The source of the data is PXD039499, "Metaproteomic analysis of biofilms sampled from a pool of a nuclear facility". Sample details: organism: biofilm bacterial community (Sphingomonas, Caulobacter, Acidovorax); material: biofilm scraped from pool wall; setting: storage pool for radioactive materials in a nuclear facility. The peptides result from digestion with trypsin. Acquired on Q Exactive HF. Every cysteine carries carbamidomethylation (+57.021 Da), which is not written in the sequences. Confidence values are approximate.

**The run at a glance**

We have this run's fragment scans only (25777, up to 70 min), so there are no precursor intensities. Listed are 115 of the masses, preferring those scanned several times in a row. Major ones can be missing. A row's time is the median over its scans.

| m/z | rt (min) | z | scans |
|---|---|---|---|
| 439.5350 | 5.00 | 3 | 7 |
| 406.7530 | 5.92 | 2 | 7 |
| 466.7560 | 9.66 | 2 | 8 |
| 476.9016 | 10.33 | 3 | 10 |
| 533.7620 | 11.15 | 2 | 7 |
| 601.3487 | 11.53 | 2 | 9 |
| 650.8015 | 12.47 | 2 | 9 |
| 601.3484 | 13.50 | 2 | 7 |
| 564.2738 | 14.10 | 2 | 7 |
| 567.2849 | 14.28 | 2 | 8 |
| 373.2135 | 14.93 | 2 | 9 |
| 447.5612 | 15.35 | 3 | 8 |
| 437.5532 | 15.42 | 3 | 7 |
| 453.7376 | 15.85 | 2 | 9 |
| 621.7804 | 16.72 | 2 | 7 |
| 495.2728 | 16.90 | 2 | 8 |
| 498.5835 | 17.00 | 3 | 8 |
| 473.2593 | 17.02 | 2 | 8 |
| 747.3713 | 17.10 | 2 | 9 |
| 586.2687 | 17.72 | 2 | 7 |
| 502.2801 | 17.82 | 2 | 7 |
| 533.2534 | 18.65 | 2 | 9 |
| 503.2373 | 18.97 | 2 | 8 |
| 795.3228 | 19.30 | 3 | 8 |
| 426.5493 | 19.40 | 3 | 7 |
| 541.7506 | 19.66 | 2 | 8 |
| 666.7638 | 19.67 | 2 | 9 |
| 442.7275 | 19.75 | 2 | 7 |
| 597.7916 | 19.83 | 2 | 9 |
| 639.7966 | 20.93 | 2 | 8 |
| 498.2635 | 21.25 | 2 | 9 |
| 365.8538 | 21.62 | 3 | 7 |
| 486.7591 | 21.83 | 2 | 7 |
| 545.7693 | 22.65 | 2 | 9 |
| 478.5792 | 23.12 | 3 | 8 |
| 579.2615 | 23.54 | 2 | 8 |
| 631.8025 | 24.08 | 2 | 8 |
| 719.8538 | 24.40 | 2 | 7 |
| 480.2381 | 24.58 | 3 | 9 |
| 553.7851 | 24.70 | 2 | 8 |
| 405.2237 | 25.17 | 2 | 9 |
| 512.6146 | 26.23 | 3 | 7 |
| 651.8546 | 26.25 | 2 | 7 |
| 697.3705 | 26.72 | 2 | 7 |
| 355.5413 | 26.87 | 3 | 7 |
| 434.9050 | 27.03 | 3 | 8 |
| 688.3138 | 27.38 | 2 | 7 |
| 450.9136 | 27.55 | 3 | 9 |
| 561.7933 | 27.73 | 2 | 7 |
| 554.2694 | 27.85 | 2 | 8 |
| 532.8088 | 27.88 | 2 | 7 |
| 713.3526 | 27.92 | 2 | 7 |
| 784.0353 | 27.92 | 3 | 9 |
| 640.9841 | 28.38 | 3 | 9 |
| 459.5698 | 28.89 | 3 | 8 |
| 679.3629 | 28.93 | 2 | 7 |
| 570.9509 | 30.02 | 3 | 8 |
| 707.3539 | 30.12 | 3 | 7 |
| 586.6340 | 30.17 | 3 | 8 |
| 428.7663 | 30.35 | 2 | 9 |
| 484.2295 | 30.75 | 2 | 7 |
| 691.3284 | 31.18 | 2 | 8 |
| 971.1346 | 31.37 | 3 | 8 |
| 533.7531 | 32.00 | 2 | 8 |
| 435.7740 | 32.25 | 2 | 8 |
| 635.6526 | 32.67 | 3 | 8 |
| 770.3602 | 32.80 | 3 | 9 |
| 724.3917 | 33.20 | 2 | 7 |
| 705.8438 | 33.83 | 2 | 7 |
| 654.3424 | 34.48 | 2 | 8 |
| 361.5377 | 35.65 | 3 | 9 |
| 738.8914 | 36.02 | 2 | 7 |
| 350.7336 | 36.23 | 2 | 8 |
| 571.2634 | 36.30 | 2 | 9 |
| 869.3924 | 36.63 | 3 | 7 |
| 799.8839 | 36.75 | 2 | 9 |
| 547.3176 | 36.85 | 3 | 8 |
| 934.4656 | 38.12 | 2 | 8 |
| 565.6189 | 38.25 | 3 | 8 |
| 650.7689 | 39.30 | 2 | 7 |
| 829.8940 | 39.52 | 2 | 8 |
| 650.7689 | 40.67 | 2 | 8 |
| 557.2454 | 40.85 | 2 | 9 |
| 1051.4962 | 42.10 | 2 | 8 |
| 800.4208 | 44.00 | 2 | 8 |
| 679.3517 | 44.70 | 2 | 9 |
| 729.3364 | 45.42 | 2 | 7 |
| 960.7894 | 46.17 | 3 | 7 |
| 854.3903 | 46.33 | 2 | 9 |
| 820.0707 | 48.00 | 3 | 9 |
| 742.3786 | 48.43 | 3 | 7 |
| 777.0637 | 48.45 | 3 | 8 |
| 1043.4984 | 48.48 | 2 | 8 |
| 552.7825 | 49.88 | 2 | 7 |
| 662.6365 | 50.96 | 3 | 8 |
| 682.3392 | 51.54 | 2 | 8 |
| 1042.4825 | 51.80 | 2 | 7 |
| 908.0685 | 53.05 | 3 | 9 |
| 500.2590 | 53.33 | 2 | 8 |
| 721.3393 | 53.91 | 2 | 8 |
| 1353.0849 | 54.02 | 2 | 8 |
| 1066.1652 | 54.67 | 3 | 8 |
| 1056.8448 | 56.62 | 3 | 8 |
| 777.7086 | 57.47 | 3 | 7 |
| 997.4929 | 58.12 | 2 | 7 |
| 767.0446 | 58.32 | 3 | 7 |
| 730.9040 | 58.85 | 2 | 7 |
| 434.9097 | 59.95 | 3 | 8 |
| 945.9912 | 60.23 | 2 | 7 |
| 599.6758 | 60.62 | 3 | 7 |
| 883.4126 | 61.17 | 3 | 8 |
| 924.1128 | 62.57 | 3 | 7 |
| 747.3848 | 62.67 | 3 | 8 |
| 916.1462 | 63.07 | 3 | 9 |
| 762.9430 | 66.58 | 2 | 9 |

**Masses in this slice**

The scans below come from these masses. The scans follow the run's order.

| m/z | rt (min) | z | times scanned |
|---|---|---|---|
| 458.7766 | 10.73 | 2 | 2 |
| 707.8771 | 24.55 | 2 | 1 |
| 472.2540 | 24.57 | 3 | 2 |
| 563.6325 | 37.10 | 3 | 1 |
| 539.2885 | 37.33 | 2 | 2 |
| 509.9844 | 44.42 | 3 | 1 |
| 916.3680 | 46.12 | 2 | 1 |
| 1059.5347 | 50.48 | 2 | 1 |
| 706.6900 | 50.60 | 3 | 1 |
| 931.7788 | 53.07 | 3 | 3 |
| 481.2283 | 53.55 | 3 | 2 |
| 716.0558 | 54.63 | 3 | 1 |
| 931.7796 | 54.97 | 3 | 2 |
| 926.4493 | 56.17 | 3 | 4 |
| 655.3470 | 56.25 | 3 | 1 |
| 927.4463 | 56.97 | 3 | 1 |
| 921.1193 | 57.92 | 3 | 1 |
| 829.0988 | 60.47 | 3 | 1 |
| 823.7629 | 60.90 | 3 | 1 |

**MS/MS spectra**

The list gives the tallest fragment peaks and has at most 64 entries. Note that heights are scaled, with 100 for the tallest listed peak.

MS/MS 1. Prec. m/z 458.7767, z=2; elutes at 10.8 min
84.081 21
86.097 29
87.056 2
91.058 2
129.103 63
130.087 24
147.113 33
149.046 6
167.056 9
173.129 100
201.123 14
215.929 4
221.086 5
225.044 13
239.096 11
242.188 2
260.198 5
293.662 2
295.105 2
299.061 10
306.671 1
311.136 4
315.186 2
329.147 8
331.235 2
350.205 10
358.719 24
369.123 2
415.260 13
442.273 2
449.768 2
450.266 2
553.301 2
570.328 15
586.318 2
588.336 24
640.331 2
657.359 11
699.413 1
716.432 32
Assigned peaks: 147.113 y1 +K | 260.198 y2 +I | 331.235 y3 +A | 588.336 y5 +EQ | 716.432 y6 +K | 358.719 y6(2+) | 415.260 y7(2+) +L | 201.123 b2 +SL | 586.318 b5 +KEQ | 293.662 b5(2+) | 657.359 b6 +A | 129.103 y1-H2O | 130.087 y1-NH3 | 242.188 y2-H2O | 442.273 y4-NH3 | 570.328 y5-H2O | 699.413 y6-NH3 | 350.205 y6-NH3(2+) | 640.331 b6-NH3 | 173.129 a2 | 449.768 parent-H2O(2+) | 450.266 parent-NH3(2+) | 311.136 internal-EQA-H2O | 329.147 internal-EQA | 84.081 imm. K-NH3 | 86.097 imm. L/I
Best match: SLKEQAIK
Match confidence: fairly high

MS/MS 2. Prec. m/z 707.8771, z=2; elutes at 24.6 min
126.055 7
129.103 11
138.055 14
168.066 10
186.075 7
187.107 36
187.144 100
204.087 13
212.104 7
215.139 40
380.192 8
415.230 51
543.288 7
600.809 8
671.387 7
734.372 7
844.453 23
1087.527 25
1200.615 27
Assigned peaks: 415.230 y4 | 543.288 y5 +Q | 671.387 y6 +K | 1087.527 y10 | 1200.615 y11 +L | 600.809 y11(2+) | 215.139 b2 +TI | 129.103 y1-H2O | 187.144 a2
Best match: TILDEATKQPGNK
Match confidence: fairly high

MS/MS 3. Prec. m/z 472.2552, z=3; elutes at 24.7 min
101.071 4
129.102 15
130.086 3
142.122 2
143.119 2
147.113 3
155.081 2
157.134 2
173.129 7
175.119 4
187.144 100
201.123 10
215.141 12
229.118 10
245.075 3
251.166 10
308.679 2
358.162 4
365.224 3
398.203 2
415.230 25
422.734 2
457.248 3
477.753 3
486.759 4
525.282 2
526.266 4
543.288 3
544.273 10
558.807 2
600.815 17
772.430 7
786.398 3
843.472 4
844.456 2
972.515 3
Same neutral mass as scan 2, in a different charge state and at about the same time. Recurring here: that scan's b2, y4, y5 and y11(2+).
Assigned peaks: 147.113 y1 +K | 415.230 y4 +PGN | 543.288 y5 +Q | 772.430 y7 +TK | 843.472 y8 +A | 972.515 y9 +E | 486.759 y9(2+) | 544.273 y10(2+) +D | 600.815 y11(2+) +L | 215.141 b2 +TI | 129.102 y1-H2O | 130.086 y1-NH3 | 398.203 y4-NH3 | 526.266 y5-NH3 | 477.753 y9-H2O(2+) | 187.144 a2 | 155.081 internal-PG | 201.123 internal-LD-CO | 229.118 internal-LD | 245.075 internal-DE | 358.162 internal-LDE | 101.071 imm. Q
Best match: TILDEATKQPGNK
Match confidence: high

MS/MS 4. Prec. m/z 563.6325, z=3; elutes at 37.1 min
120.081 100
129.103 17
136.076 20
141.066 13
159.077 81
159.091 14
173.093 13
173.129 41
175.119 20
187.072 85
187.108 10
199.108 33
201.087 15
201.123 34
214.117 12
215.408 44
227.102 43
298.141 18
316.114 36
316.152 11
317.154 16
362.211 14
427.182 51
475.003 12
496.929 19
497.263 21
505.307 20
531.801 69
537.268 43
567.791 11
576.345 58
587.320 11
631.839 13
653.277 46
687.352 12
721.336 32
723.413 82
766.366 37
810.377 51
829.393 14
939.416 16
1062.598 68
Assigned peaks: 175.119 y1 +R | 505.307 y4 +TTK | 576.345 y5 +A | 723.413 y6 +F | 362.211 y6(2+) | 1062.598 y9 +PEI | 531.801 y9(2+) | 631.839 y11(2+) +AE | 496.929 y13(3+) +PE | 201.123 b2 +LS | 587.320 y10-H2O(2+) | 687.352 y12-H2O(2+) | 173.129 a2 | 298.141 internal-PEA | 427.182 internal-PEAE | 653.277 internal-PEAEPE | 120.081 imm. F | 497.263 y13(3+) iso1
Best match: LSPEAEPEIFATTKR
Match confidence: high

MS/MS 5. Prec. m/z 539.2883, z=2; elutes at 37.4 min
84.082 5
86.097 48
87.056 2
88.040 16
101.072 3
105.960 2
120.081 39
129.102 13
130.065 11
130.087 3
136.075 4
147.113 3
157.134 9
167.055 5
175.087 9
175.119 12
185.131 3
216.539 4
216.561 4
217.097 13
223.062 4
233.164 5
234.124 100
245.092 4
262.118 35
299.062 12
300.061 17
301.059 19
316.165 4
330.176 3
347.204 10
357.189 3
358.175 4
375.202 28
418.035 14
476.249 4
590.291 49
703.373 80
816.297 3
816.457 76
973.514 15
Assigned peaks: 175.119 y1 +R | 347.204 y3 +TA | 476.249 y4 +E | 590.291 y5 +N | 703.373 y6 +I | 816.457 y7 +L | 262.118 b2 +NF | 375.202 b3 +L | 330.176 y3-NH3 | 245.092 b2-NH3 | 357.189 b3-H2O | 358.175 b3-NH3 | 87.056 a1 | 234.124 a2 | 86.097 imm. L/I | 120.081 imm. F
Best match: NFLINETAR
Match confidence: high

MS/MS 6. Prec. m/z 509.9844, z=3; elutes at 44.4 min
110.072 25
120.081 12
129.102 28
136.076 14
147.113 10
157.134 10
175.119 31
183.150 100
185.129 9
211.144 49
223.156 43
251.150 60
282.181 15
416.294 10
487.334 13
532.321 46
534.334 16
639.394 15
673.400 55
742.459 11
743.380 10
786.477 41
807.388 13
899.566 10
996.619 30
Assigned peaks: 175.119 y1 +R | 416.294 y3 +IK | 487.334 y4 +A | 673.400 y6 +GE | 786.477 y7 +L | 899.566 y8 +L | 996.619 y9 +P | 534.334 y10(2+) +A | 639.394 y12(2+) +PI | 251.150 b2 +HL | 532.321 b5 +PIA | 742.459 b7 +PL | 223.156 a2 | 157.134 internal-IA-CO | 183.150 internal-LP-CO | 185.129 internal-IA | 211.144 internal-LP | 282.181 internal-PIA | 110.072 imm. H
Best match: HLPIAPLLGEAIKR
Match confidence: high

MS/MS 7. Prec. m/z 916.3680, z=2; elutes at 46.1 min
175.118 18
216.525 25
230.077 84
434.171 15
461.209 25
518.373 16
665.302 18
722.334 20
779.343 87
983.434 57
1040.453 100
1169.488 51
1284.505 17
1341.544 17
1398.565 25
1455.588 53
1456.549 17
Assigned peaks: 175.118 y1 +R | 461.209 y5 | 665.302 y7 +GF | 779.343 y9 +GG | 983.434 y11 +GF | 1040.453 y12 +G | 1169.488 y13 +E | 1341.544 y15 +GD | 1398.565 y16 +G | 1455.588 y17 +G | 230.077 b2 +DN | 434.171 b4 +FG
Best match: DNFGGGDEGGFGGGFGGGDR
Match confidence: high

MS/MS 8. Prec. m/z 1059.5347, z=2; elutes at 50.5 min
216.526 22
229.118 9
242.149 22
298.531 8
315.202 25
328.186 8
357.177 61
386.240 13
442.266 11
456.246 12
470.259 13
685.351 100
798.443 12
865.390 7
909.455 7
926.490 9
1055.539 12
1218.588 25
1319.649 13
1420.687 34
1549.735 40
Assigned peaks: 315.202 y3 +PAK | 386.240 y4 +A | 685.351 y7 +PSD | 798.443 y8 +L | 926.490 y9 +Q | 1055.539 y10 +E | 1218.588 y11 +Y | 1319.649 y12 +T | 1420.687 y13 +T | 1549.735 y14 +E | 242.149 b2 +LQ | 357.177 b3 +D | 470.259 b4 +L | 909.455 y9-NH3 | 442.266 a4 | 229.118 internal-DL | 328.186 internal-DLV | 456.246 internal-QDLV
Best match: LQDLVETTYEQLPSDAPAK
Match confidence: high

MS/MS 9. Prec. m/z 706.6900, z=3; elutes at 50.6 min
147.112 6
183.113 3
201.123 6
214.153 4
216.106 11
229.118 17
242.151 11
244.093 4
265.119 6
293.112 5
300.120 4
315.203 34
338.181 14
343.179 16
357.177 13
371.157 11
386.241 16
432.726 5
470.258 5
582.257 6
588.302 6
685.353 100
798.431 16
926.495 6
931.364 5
The same neutral mass as scan 8, at another charge and at about the same time. Recurring here: scan 8's b2, b3, b4, y3, y4, y7, y8 and y9.
Assigned peaks: 147.112 y1 +K | 315.203 y3 +PA | 386.241 y4 +A | 588.302 y6 +SD | 685.353 y7 +P | 343.179 y7(2+) | 798.431 y8 +L | 926.495 y9 +Q | 242.151 b2 +LQ | 357.177 b3 +D | 470.258 b4 +L | 201.123 y2-NH3 | 214.153 a2 | 229.118 internal-DL | 244.093 internal-QD | 265.119 internal-TY | 293.112 internal-YE | 300.120 internal-PSD | 371.157 internal-PSDA
Best match: LQDLVETTYEQLPSDAPAK
Match confidence: high

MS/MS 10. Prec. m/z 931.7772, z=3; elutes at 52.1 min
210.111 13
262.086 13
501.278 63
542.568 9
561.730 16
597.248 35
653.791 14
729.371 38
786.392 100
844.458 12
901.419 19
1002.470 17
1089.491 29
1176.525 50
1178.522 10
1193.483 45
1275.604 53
Assigned peaks: 501.278 y4 | 729.371 y6 +PM | 786.392 y7 +G | 901.419 y8 +D | 1002.470 y9 +T | 1089.491 y10 +S | 1176.525 y11 +S | 1275.604 y12 +V | 262.086 b2 +NM(ox) | 1193.483 b12
Best match: NM(ox)ITGAAQM(ox)DGAILVVSSTDGPMPQTR
Match confidence: fairly high

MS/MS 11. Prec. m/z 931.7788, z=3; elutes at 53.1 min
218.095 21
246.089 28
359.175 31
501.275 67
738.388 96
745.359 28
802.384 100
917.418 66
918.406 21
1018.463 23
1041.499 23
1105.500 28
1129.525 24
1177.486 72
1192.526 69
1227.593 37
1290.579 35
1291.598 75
Assigned peaks: 501.275 y4 | 745.359 y6 +PM(ox) | 802.384 y7 +G | 917.418 y8 +D | 1018.463 y9 +T | 1105.500 y10 +S | 1192.526 y11 +S | 1291.598 y12 +V | 246.089 b2 +NM | 359.175 b3 +I | 1177.486 b12 | 1290.579 b13 +I | 738.388 y7-CH4SO | 1041.499 y10-CH4SO | 1227.593 y12-CH4SO | 218.095 a2
Best match: NMITGAAQM(ox)DGAILVVSSTDGPM(ox)PQTR
Match confidence: fairly high

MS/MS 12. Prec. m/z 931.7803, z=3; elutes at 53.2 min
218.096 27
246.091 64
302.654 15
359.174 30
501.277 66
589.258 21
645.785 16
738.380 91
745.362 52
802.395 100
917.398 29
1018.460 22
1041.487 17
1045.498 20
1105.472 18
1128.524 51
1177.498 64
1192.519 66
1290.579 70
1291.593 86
Same precursor as scan 11 and at about the same time. Shared peaks include scan 11's b13, y4, y6, y7, y8, y9, y11 and y12.
Assigned peaks: 501.277 y4 | 745.362 y6 +PM(ox) | 802.395 y7 +G | 917.398 y8 +D | 1018.460 y9 +T | 1105.472 y10 +S | 1192.519 y11 +S | 1291.593 y12 +V | 246.091 b2 +NM | 359.174 b3 +I | 1177.498 b12 | 1290.579 b13 +I | 1041.487 y10-CH4SO | 1128.524 y11-CH4SO | 218.096 a2
Best match: NMITGAAQM(ox)DGAILVVSSTDGPM(ox)PQTR
Match confidence: fairly high

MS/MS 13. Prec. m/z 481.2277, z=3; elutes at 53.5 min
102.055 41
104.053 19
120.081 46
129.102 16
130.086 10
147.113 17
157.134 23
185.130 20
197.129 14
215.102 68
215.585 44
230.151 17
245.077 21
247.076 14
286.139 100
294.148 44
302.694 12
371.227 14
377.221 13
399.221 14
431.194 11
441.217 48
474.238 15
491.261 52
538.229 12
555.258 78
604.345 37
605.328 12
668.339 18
Assigned peaks: 147.113 y1 +K | 294.148 y2 +M(ox) | 441.217 y3 +F | 555.258 y4 +N | 668.339 y5 +I | 215.102 b2 +VD | 286.139 b3 +A | 399.221 b4 +L | 129.102 y1-H2O | 130.086 y1-NH3 | 230.151 y2-CH4SO | 377.221 y3-CH4SO | 491.261 y4-CH4SO | 538.229 y4-NH3 | 604.345 y5-CH4SO | 371.227 a4 | 157.134 internal-AL-CO | 185.130 internal-AL | 245.077 internal-DE | 247.076 internal-MD | 431.194 internal-DALM | 102.055 imm. E | 104.053 imm. M | 120.081 imm. F
Best match: VDALMDEINFM(ox)K
Match confidence: high

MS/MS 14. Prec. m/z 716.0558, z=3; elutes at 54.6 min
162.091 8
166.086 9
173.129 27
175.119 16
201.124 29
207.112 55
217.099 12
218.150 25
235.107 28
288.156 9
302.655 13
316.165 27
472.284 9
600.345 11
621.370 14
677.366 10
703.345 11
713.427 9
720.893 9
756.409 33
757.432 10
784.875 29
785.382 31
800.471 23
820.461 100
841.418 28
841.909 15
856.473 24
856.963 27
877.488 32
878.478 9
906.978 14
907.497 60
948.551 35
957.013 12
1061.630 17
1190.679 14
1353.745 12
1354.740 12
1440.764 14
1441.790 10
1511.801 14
Assigned peaks: 218.150 y2 +AK | 820.461 y8 | 948.551 y9 +K | 1061.630 y10 +I | 1190.679 y11 +E | 1353.745 y12 +Y | 677.366 y12(2+) | 1440.764 y13 +S | 720.893 y13(2+) | 1511.801 y14 +A | 756.409 y14(2+) | 856.473 y16(2+) +SL | 906.978 y17(2+) +T | 235.107 b2 +FS | 201.124 y2-NH3 | 217.099 b2-H2O | 316.165 b3-H2O | 207.112 a2 | 288.156 internal-SVT | 1354.740 y12 iso1
Best match: FSVTSLASYEIKPGLTAYAK
Match confidence: high

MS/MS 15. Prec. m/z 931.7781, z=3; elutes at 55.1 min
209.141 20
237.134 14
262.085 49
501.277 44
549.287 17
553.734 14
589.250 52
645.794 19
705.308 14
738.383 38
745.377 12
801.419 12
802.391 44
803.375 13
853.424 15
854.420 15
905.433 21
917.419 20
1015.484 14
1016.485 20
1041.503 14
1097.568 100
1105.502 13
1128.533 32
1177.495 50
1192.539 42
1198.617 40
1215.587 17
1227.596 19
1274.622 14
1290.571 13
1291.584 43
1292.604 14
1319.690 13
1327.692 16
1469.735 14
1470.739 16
Same precursor as scan 11, but 2 min later. A modification may sit on another residue here, which would move the fragments between the two sites. The peaks in common include that scan's b12, b13, y4, y7, y8, y10, y11 and y12.
Assigned peaks: 501.277 y4 | 745.377 y6 +PM(ox) | 802.391 y7 +G | 917.419 y8 +D | 1105.502 y10 +ST | 1192.539 y11 +S | 1291.584 y12 +V | 262.085 b2 +NM(ox) | 803.375 b8 | 1177.495 b12 | 1290.571 b13 +I | 853.424 y8-CH4SO | 1041.503 y10-CH4SO | 1128.533 y11-CH4SO | 1227.596 y12-CH4SO | 854.420 y8-CH4SO iso1
Best match: NM(ox)ITGAAQMDGAILVVSSTDGPM(ox)PQTR
Match confidence: fairly high

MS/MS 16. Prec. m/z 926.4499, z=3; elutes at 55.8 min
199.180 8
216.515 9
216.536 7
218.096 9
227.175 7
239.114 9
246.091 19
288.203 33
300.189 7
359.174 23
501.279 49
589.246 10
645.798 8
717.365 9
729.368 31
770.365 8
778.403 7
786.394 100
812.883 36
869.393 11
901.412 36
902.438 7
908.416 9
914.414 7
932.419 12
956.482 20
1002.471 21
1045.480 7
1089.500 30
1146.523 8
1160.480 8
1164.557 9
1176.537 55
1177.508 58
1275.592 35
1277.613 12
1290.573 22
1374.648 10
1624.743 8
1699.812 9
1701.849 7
Compared with scan 10, the neutral mass is about 15.98 Da lighter. Shared peaks include scan 10's y4, y6, y7, y8, y9, y10, y11 and y12. Moved by the same mass: scan 10's b12 to 1177.508.
Assigned peaks: 501.279 y4 | 729.368 y6 +PM | 786.394 y7 +G | 901.412 y8 +D | 1002.471 y9 +T | 1089.500 y10 +S | 1176.537 y11 +S | 1275.592 y12 +V | 1374.648 y13 +V | 246.091 b2 +NM | 359.174 b3 +I | 1177.508 b12 | 1290.573 b13 +I | 770.365 b8-NH3 | 1160.480 b12-NH3 | 218.096 a2 | 199.180 internal-IL-CO | 227.175 internal-IL
Best match: NMITGAAQM(ox)DGAILVVSSTDGPMPQTR
Match confidence: high

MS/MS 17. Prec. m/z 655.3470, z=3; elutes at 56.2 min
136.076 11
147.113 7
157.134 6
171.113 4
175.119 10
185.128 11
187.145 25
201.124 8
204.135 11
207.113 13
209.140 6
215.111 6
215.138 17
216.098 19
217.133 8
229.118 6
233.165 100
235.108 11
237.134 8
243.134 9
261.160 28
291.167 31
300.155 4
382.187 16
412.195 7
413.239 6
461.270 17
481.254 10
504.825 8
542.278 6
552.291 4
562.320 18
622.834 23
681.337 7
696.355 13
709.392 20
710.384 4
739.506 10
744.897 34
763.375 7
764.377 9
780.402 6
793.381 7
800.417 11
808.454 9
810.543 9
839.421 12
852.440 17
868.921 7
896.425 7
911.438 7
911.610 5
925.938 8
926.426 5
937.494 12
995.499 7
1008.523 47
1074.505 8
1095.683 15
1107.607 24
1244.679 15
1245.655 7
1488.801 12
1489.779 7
Assigned peaks: 147.113 y1 +K | 204.135 y2 +G | 291.167 y3 +S | 461.270 y5 +GI | 562.320 y6 +T | 709.392 y7 +F | 808.454 y8 +V | 937.494 y9 +E | 1008.523 y10 +A | 1107.607 y11 +V | 1244.679 y12 +H | 622.834 y12(2+) | 1488.801 y14 +PF | 744.897 y14(2+) | 852.440 y16(2+) +SQ | 261.160 b2 +FL | 800.417 y15-NH3(2+) | 839.421 b7-H2O | 233.165 a2 | 171.113 internal-VA | 201.124 internal-LS | 209.140 internal-HV-CO | 216.098 internal-SQ | 229.118 internal-EV | 237.134 internal-HV | 300.155 internal-VAE | 382.187 internal-PFH | 481.254 internal-PFHV | 552.291 internal-PFHVA | 681.337 internal-PFHVAE
Best match: FLSQPFHVAEVFTGISGK
Match confidence: high

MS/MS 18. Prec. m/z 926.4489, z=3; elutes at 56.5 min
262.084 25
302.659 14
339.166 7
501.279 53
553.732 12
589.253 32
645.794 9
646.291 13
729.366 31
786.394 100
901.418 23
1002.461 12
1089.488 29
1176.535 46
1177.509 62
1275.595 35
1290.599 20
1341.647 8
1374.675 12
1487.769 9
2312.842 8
The same precursor as scan 16. A modification may sit on another residue here, which would move the fragments between the two sites. The peaks in common include scan 16's y6, y7, y8, y9, y10, y11, y12 and y13.
Assigned peaks: 501.279 y4 | 729.366 y6 +PM | 786.394 y7 +G | 901.418 y8 +D | 1002.461 y9 +T | 1089.488 y10 +S | 1176.535 y11 +S | 1275.595 y12 +V | 1374.675 y13 +V | 1487.769 y14 +L | 262.084 b2 +NM(ox) | 1177.509 b12 | 1290.599 b13 +I
Best match: NM(ox)ITGAAQMDGAILVVSSTDGPMPQTR
Match confidence: medium
Close rivals: NMITGAAQM(ox)DGAILVVSSTDGPMPQTR (very low)
Too few site-determining ions to place the modification firmly.

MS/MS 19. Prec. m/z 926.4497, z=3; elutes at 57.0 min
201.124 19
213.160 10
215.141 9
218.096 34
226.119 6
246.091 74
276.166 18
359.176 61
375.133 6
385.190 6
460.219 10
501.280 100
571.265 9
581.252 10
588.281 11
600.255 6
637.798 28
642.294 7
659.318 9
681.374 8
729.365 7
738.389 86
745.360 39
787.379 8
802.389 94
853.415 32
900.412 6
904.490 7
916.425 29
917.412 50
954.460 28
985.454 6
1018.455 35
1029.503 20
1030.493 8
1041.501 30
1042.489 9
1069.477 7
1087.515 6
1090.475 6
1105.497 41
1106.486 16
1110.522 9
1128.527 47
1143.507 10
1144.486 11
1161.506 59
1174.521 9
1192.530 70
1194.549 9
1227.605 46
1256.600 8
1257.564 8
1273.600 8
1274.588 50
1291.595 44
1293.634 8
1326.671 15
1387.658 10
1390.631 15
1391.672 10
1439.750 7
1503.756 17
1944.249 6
Same precursor as scan 16. A modification may sit on another residue here, which would move the fragments between the two sites. Recurring here: scan 16's b2, b3 and y4.
Assigned peaks: 276.166 y2 +TR | 501.280 y4 +PQ | 745.360 y6 +PM(ox) | 802.389 y7 +G | 917.412 y8 +D | 1018.455 y9 +T | 1105.497 y10 +S | 1192.530 y11 +S | 1291.595 y12 +V | 1503.756 y14 +LV | 246.091 b2 +NM | 359.176 b3 +I | 460.219 b4 +T | 588.281 b6 +GA | 659.318 b7 +A | 787.379 b8 +Q | 1090.475 b11 +MDG | 1161.506 b12 +A | 1274.588 b13 +I | 1387.658 b14 +L | 738.389 y7-CH4SO | 853.415 y8-CH4SO | 954.460 y9-CH4SO | 1041.501 y10-CH4SO | 1128.527 y11-CH4SO | 1174.521 y11-H2O | 1227.605 y12-CH4SO | 1273.600 y12-H2O | 1326.671 y13-CH4SO | 1439.750 y14-CH4SO | 642.294 b7-NH3 | 900.412 b9-H2O | 1143.507 b12-H2O | 1144.486 b12-NH3 | 1257.564 b13-NH3 | 218.096 a2 | 213.160 internal-LV | 215.141 internal-IT | 226.119 internal-PQ | 375.133 internal-QMD
Best match: NMITGAAQMDGAILVVSSTDGPM(ox)PQTR
Match confidence: high

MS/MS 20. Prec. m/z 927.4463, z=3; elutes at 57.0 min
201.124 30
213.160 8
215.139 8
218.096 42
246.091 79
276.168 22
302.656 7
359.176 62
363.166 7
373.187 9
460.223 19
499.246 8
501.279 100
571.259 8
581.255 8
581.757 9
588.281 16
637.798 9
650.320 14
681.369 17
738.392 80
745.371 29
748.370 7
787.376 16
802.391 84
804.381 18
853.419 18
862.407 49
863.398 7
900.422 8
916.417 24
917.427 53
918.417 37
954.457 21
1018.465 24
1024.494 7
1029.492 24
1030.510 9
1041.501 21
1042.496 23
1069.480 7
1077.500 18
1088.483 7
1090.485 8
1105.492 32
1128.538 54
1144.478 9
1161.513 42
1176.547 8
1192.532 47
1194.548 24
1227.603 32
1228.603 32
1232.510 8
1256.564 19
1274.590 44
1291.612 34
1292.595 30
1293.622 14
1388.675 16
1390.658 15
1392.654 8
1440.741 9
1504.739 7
Assigned peaks: 276.168 y2 +TR | 501.279 y4 +PQ | 745.371 y6 +PM(ox) | 373.187 y6(2+) | 802.391 y7 +G | 917.427 y8 +D | 1018.465 y9 +T | 1105.492 y10 +S | 1192.532 y11 +S | 1291.612 y12 +V | 1390.658 y13 +V | 246.091 b2 +NM | 359.176 b3 +I | 460.223 b4 +T | 588.281 b6 +GA | 787.376 b8 +AQ | 918.417 b9 +M | 1090.485 b11 +DG | 1161.513 b12 +A | 1274.590 b13 +I | 681.369 y6-CH4SO | 738.392 y7-CH4SO | 853.419 y8-CH4SO | 1041.501 y10-CH4SO | 1088.483 y10-NH3 | 1128.538 y11-CH4SO | 1227.603 y12-CH4SO | 637.798 y12-NH3(2+) | 571.259 b6-NH3 | 900.422 b9-H2O | 1144.478 b12-NH3 | 1256.564 b13-H2O | 218.096 a2 | 213.160 internal-LV | 215.139 internal-IT | 1042.496 y10-CH4SO iso1 | 1228.603 y12-CH4SO iso1
Best match: NMITGAAQMDGAILVVSSTDGPM(ox)PQTR selected as M+3
Match confidence: fairly high
Close rivals: NMITGAAQMDGAILVVSSTDGP(ox)MPQTR selected as M+3 (very low)
Too few site-determining ions to place the modification firmly.

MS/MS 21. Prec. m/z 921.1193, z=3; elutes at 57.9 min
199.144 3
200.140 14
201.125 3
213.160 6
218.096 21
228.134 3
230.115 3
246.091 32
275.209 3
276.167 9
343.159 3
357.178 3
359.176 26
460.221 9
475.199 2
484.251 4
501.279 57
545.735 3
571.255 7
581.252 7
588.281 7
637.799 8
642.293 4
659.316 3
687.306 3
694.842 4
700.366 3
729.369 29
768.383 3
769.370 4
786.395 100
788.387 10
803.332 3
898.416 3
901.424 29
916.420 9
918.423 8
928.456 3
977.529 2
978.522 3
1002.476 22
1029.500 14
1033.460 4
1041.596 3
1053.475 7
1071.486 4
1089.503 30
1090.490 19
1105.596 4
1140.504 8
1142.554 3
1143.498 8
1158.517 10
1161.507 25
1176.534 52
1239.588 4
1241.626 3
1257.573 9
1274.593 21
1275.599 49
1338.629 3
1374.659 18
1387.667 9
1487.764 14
Against scan 19, the neutral mass is about 15.99 Da lighter. Shared peaks include scan 19's b4, b6, b7, b12, b13, b14, y2 and y4. Moved by the same mass: scan 19's y6 to 729.369, y7 to 786.395, y8 to 901.424, y9 to 1002.476, y10 to 1089.503.
Assigned peaks: 276.167 y2 +TR | 501.279 y4 +PQ | 729.369 y6 +PM | 786.395 y7 +G | 901.424 y8 +D | 1002.476 y9 +T | 1089.503 y10 +S | 1176.534 y11 +S | 1275.599 y12 +V | 1374.659 y13 +V | 1487.764 y14 +L | 246.091 b2 +NM | 359.176 b3 +I | 460.221 b4 +T | 588.281 b6 +GA | 659.316 b7 +A | 918.423 b9 +QM | 1033.460 b10 +D | 1161.507 b12 +GA | 1274.593 b13 +I | 1387.667 b14 +L | 484.251 y4-NH3 | 768.383 y7-H2O | 1071.486 y10-H2O | 1158.517 y11-H2O | 1142.554 y23-H2O(2+) | 571.255 b6-NH3 | 642.293 b7-NH3 | 769.370 b8-H2O | 1143.498 b12-H2O | 1257.573 b13-NH3 | 218.096 a2 | 199.144 internal-VV | 213.160 internal-LV | 230.115 internal-QT | 357.178 internal-DGAI
Best match: NMITGAAQMDGAILVVSSTDGPMPQTR
Match confidence: high

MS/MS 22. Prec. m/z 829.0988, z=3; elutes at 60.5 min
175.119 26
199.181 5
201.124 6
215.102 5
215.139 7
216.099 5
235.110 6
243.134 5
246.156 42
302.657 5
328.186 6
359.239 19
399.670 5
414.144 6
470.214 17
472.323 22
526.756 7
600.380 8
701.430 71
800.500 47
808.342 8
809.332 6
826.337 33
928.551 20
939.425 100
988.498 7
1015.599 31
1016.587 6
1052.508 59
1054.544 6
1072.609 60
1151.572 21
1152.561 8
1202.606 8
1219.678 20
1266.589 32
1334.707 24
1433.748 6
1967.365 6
Assigned peaks: 175.119 y1 +R | 246.156 y2 +A | 359.239 y3 +I | 472.323 y4 +L | 600.380 y5 +Q | 701.430 y6 +T | 800.500 y7 +V | 928.551 y8 +Q | 1015.599 y9 +S | 1072.609 y10 +G | 1219.678 y11 +F | 1334.707 y12 +D | 414.144 b3 +M(ox)EH | 826.337 b7 | 939.425 b8 +L | 470.214 b8(2+) | 1052.508 b9 +I | 526.756 b9(2+) | 1151.572 b10 +V | 1266.589 b11 +D | 1202.606 b11-CH4SO | 201.124 internal-SI | 215.102 internal-VD | 216.099 internal-SQ | 328.186 internal-IVD
Best match: M(ox)EHPDSILIVDFGSQVTQLIAR
Match confidence: high

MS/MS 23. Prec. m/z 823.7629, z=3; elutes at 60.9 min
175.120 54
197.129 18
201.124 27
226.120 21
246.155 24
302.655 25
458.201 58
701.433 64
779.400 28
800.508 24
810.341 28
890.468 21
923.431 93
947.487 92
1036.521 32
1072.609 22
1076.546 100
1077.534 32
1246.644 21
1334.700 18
Against scan 22, the neutral mass is about 16.01 Da lighter. The peaks in common include that scan's y1, y2, y6, y7, y10 and y12. Moved by the same mass: scan 22's b7 to 810.341, b8 to 923.431, b9 to 1036.521.
Assigned peaks: 175.120 y1 +R | 246.155 y2 +A | 701.433 y6 | 800.508 y7 +V | 1072.609 y10 +GSQ | 1334.700 y12 +DF | 810.341 b7 | 923.431 b8 +L | 1036.521 b9 +I | 201.124 internal-SI
Best match: MEHPDSILIVDFGSQVTQLIAR
Match confidence: fairly high

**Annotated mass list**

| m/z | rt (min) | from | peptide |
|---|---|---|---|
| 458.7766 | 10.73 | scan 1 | SLKEQAIK |
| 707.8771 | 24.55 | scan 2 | TILDEATKQPGNK |
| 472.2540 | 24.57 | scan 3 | TILDEATKQPGNK |
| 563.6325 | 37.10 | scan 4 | LSPEAEPEIFATTKR |
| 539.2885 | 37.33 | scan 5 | NFLINETAR |
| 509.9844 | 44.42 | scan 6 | HLPIAPLLGEAIKR |
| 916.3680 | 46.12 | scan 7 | DNFGGGDEGGFGGGFGGGDR |
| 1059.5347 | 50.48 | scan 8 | LQDLVETTYEQLPSDAPAK |
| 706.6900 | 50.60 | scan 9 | LQDLVETTYEQLPSDAPAK |
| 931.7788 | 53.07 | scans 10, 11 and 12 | NM(ox)ITGAAQM(ox)DGAILVVSSTDGPMPQTR |
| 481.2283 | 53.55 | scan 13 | VDALMDEINFM(ox)K |
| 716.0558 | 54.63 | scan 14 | FSVTSLASYEIKPGLTAYAK |
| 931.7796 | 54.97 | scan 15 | NM(ox)ITGAAQMDGAILVVSSTDGPM(ox)PQTR |
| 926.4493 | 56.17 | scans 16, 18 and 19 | NMITGAAQMDGAILVVSSTDGPM(ox)PQTR |
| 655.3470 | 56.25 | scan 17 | FLSQPFHVAEVFTGISGK |
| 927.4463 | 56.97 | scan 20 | NMITGAAQMDGAILVVSSTDGPM(ox)PQTR selected as M+3 (site uncertain) |
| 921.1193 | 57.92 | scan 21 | NMITGAAQMDGAILVVSSTDGPMPQTR |
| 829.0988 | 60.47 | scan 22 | M(ox)EHPDSILIVDFGSQVTQLIAR |
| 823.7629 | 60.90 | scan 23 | MEHPDSILIVDFGSQVTQLIAR |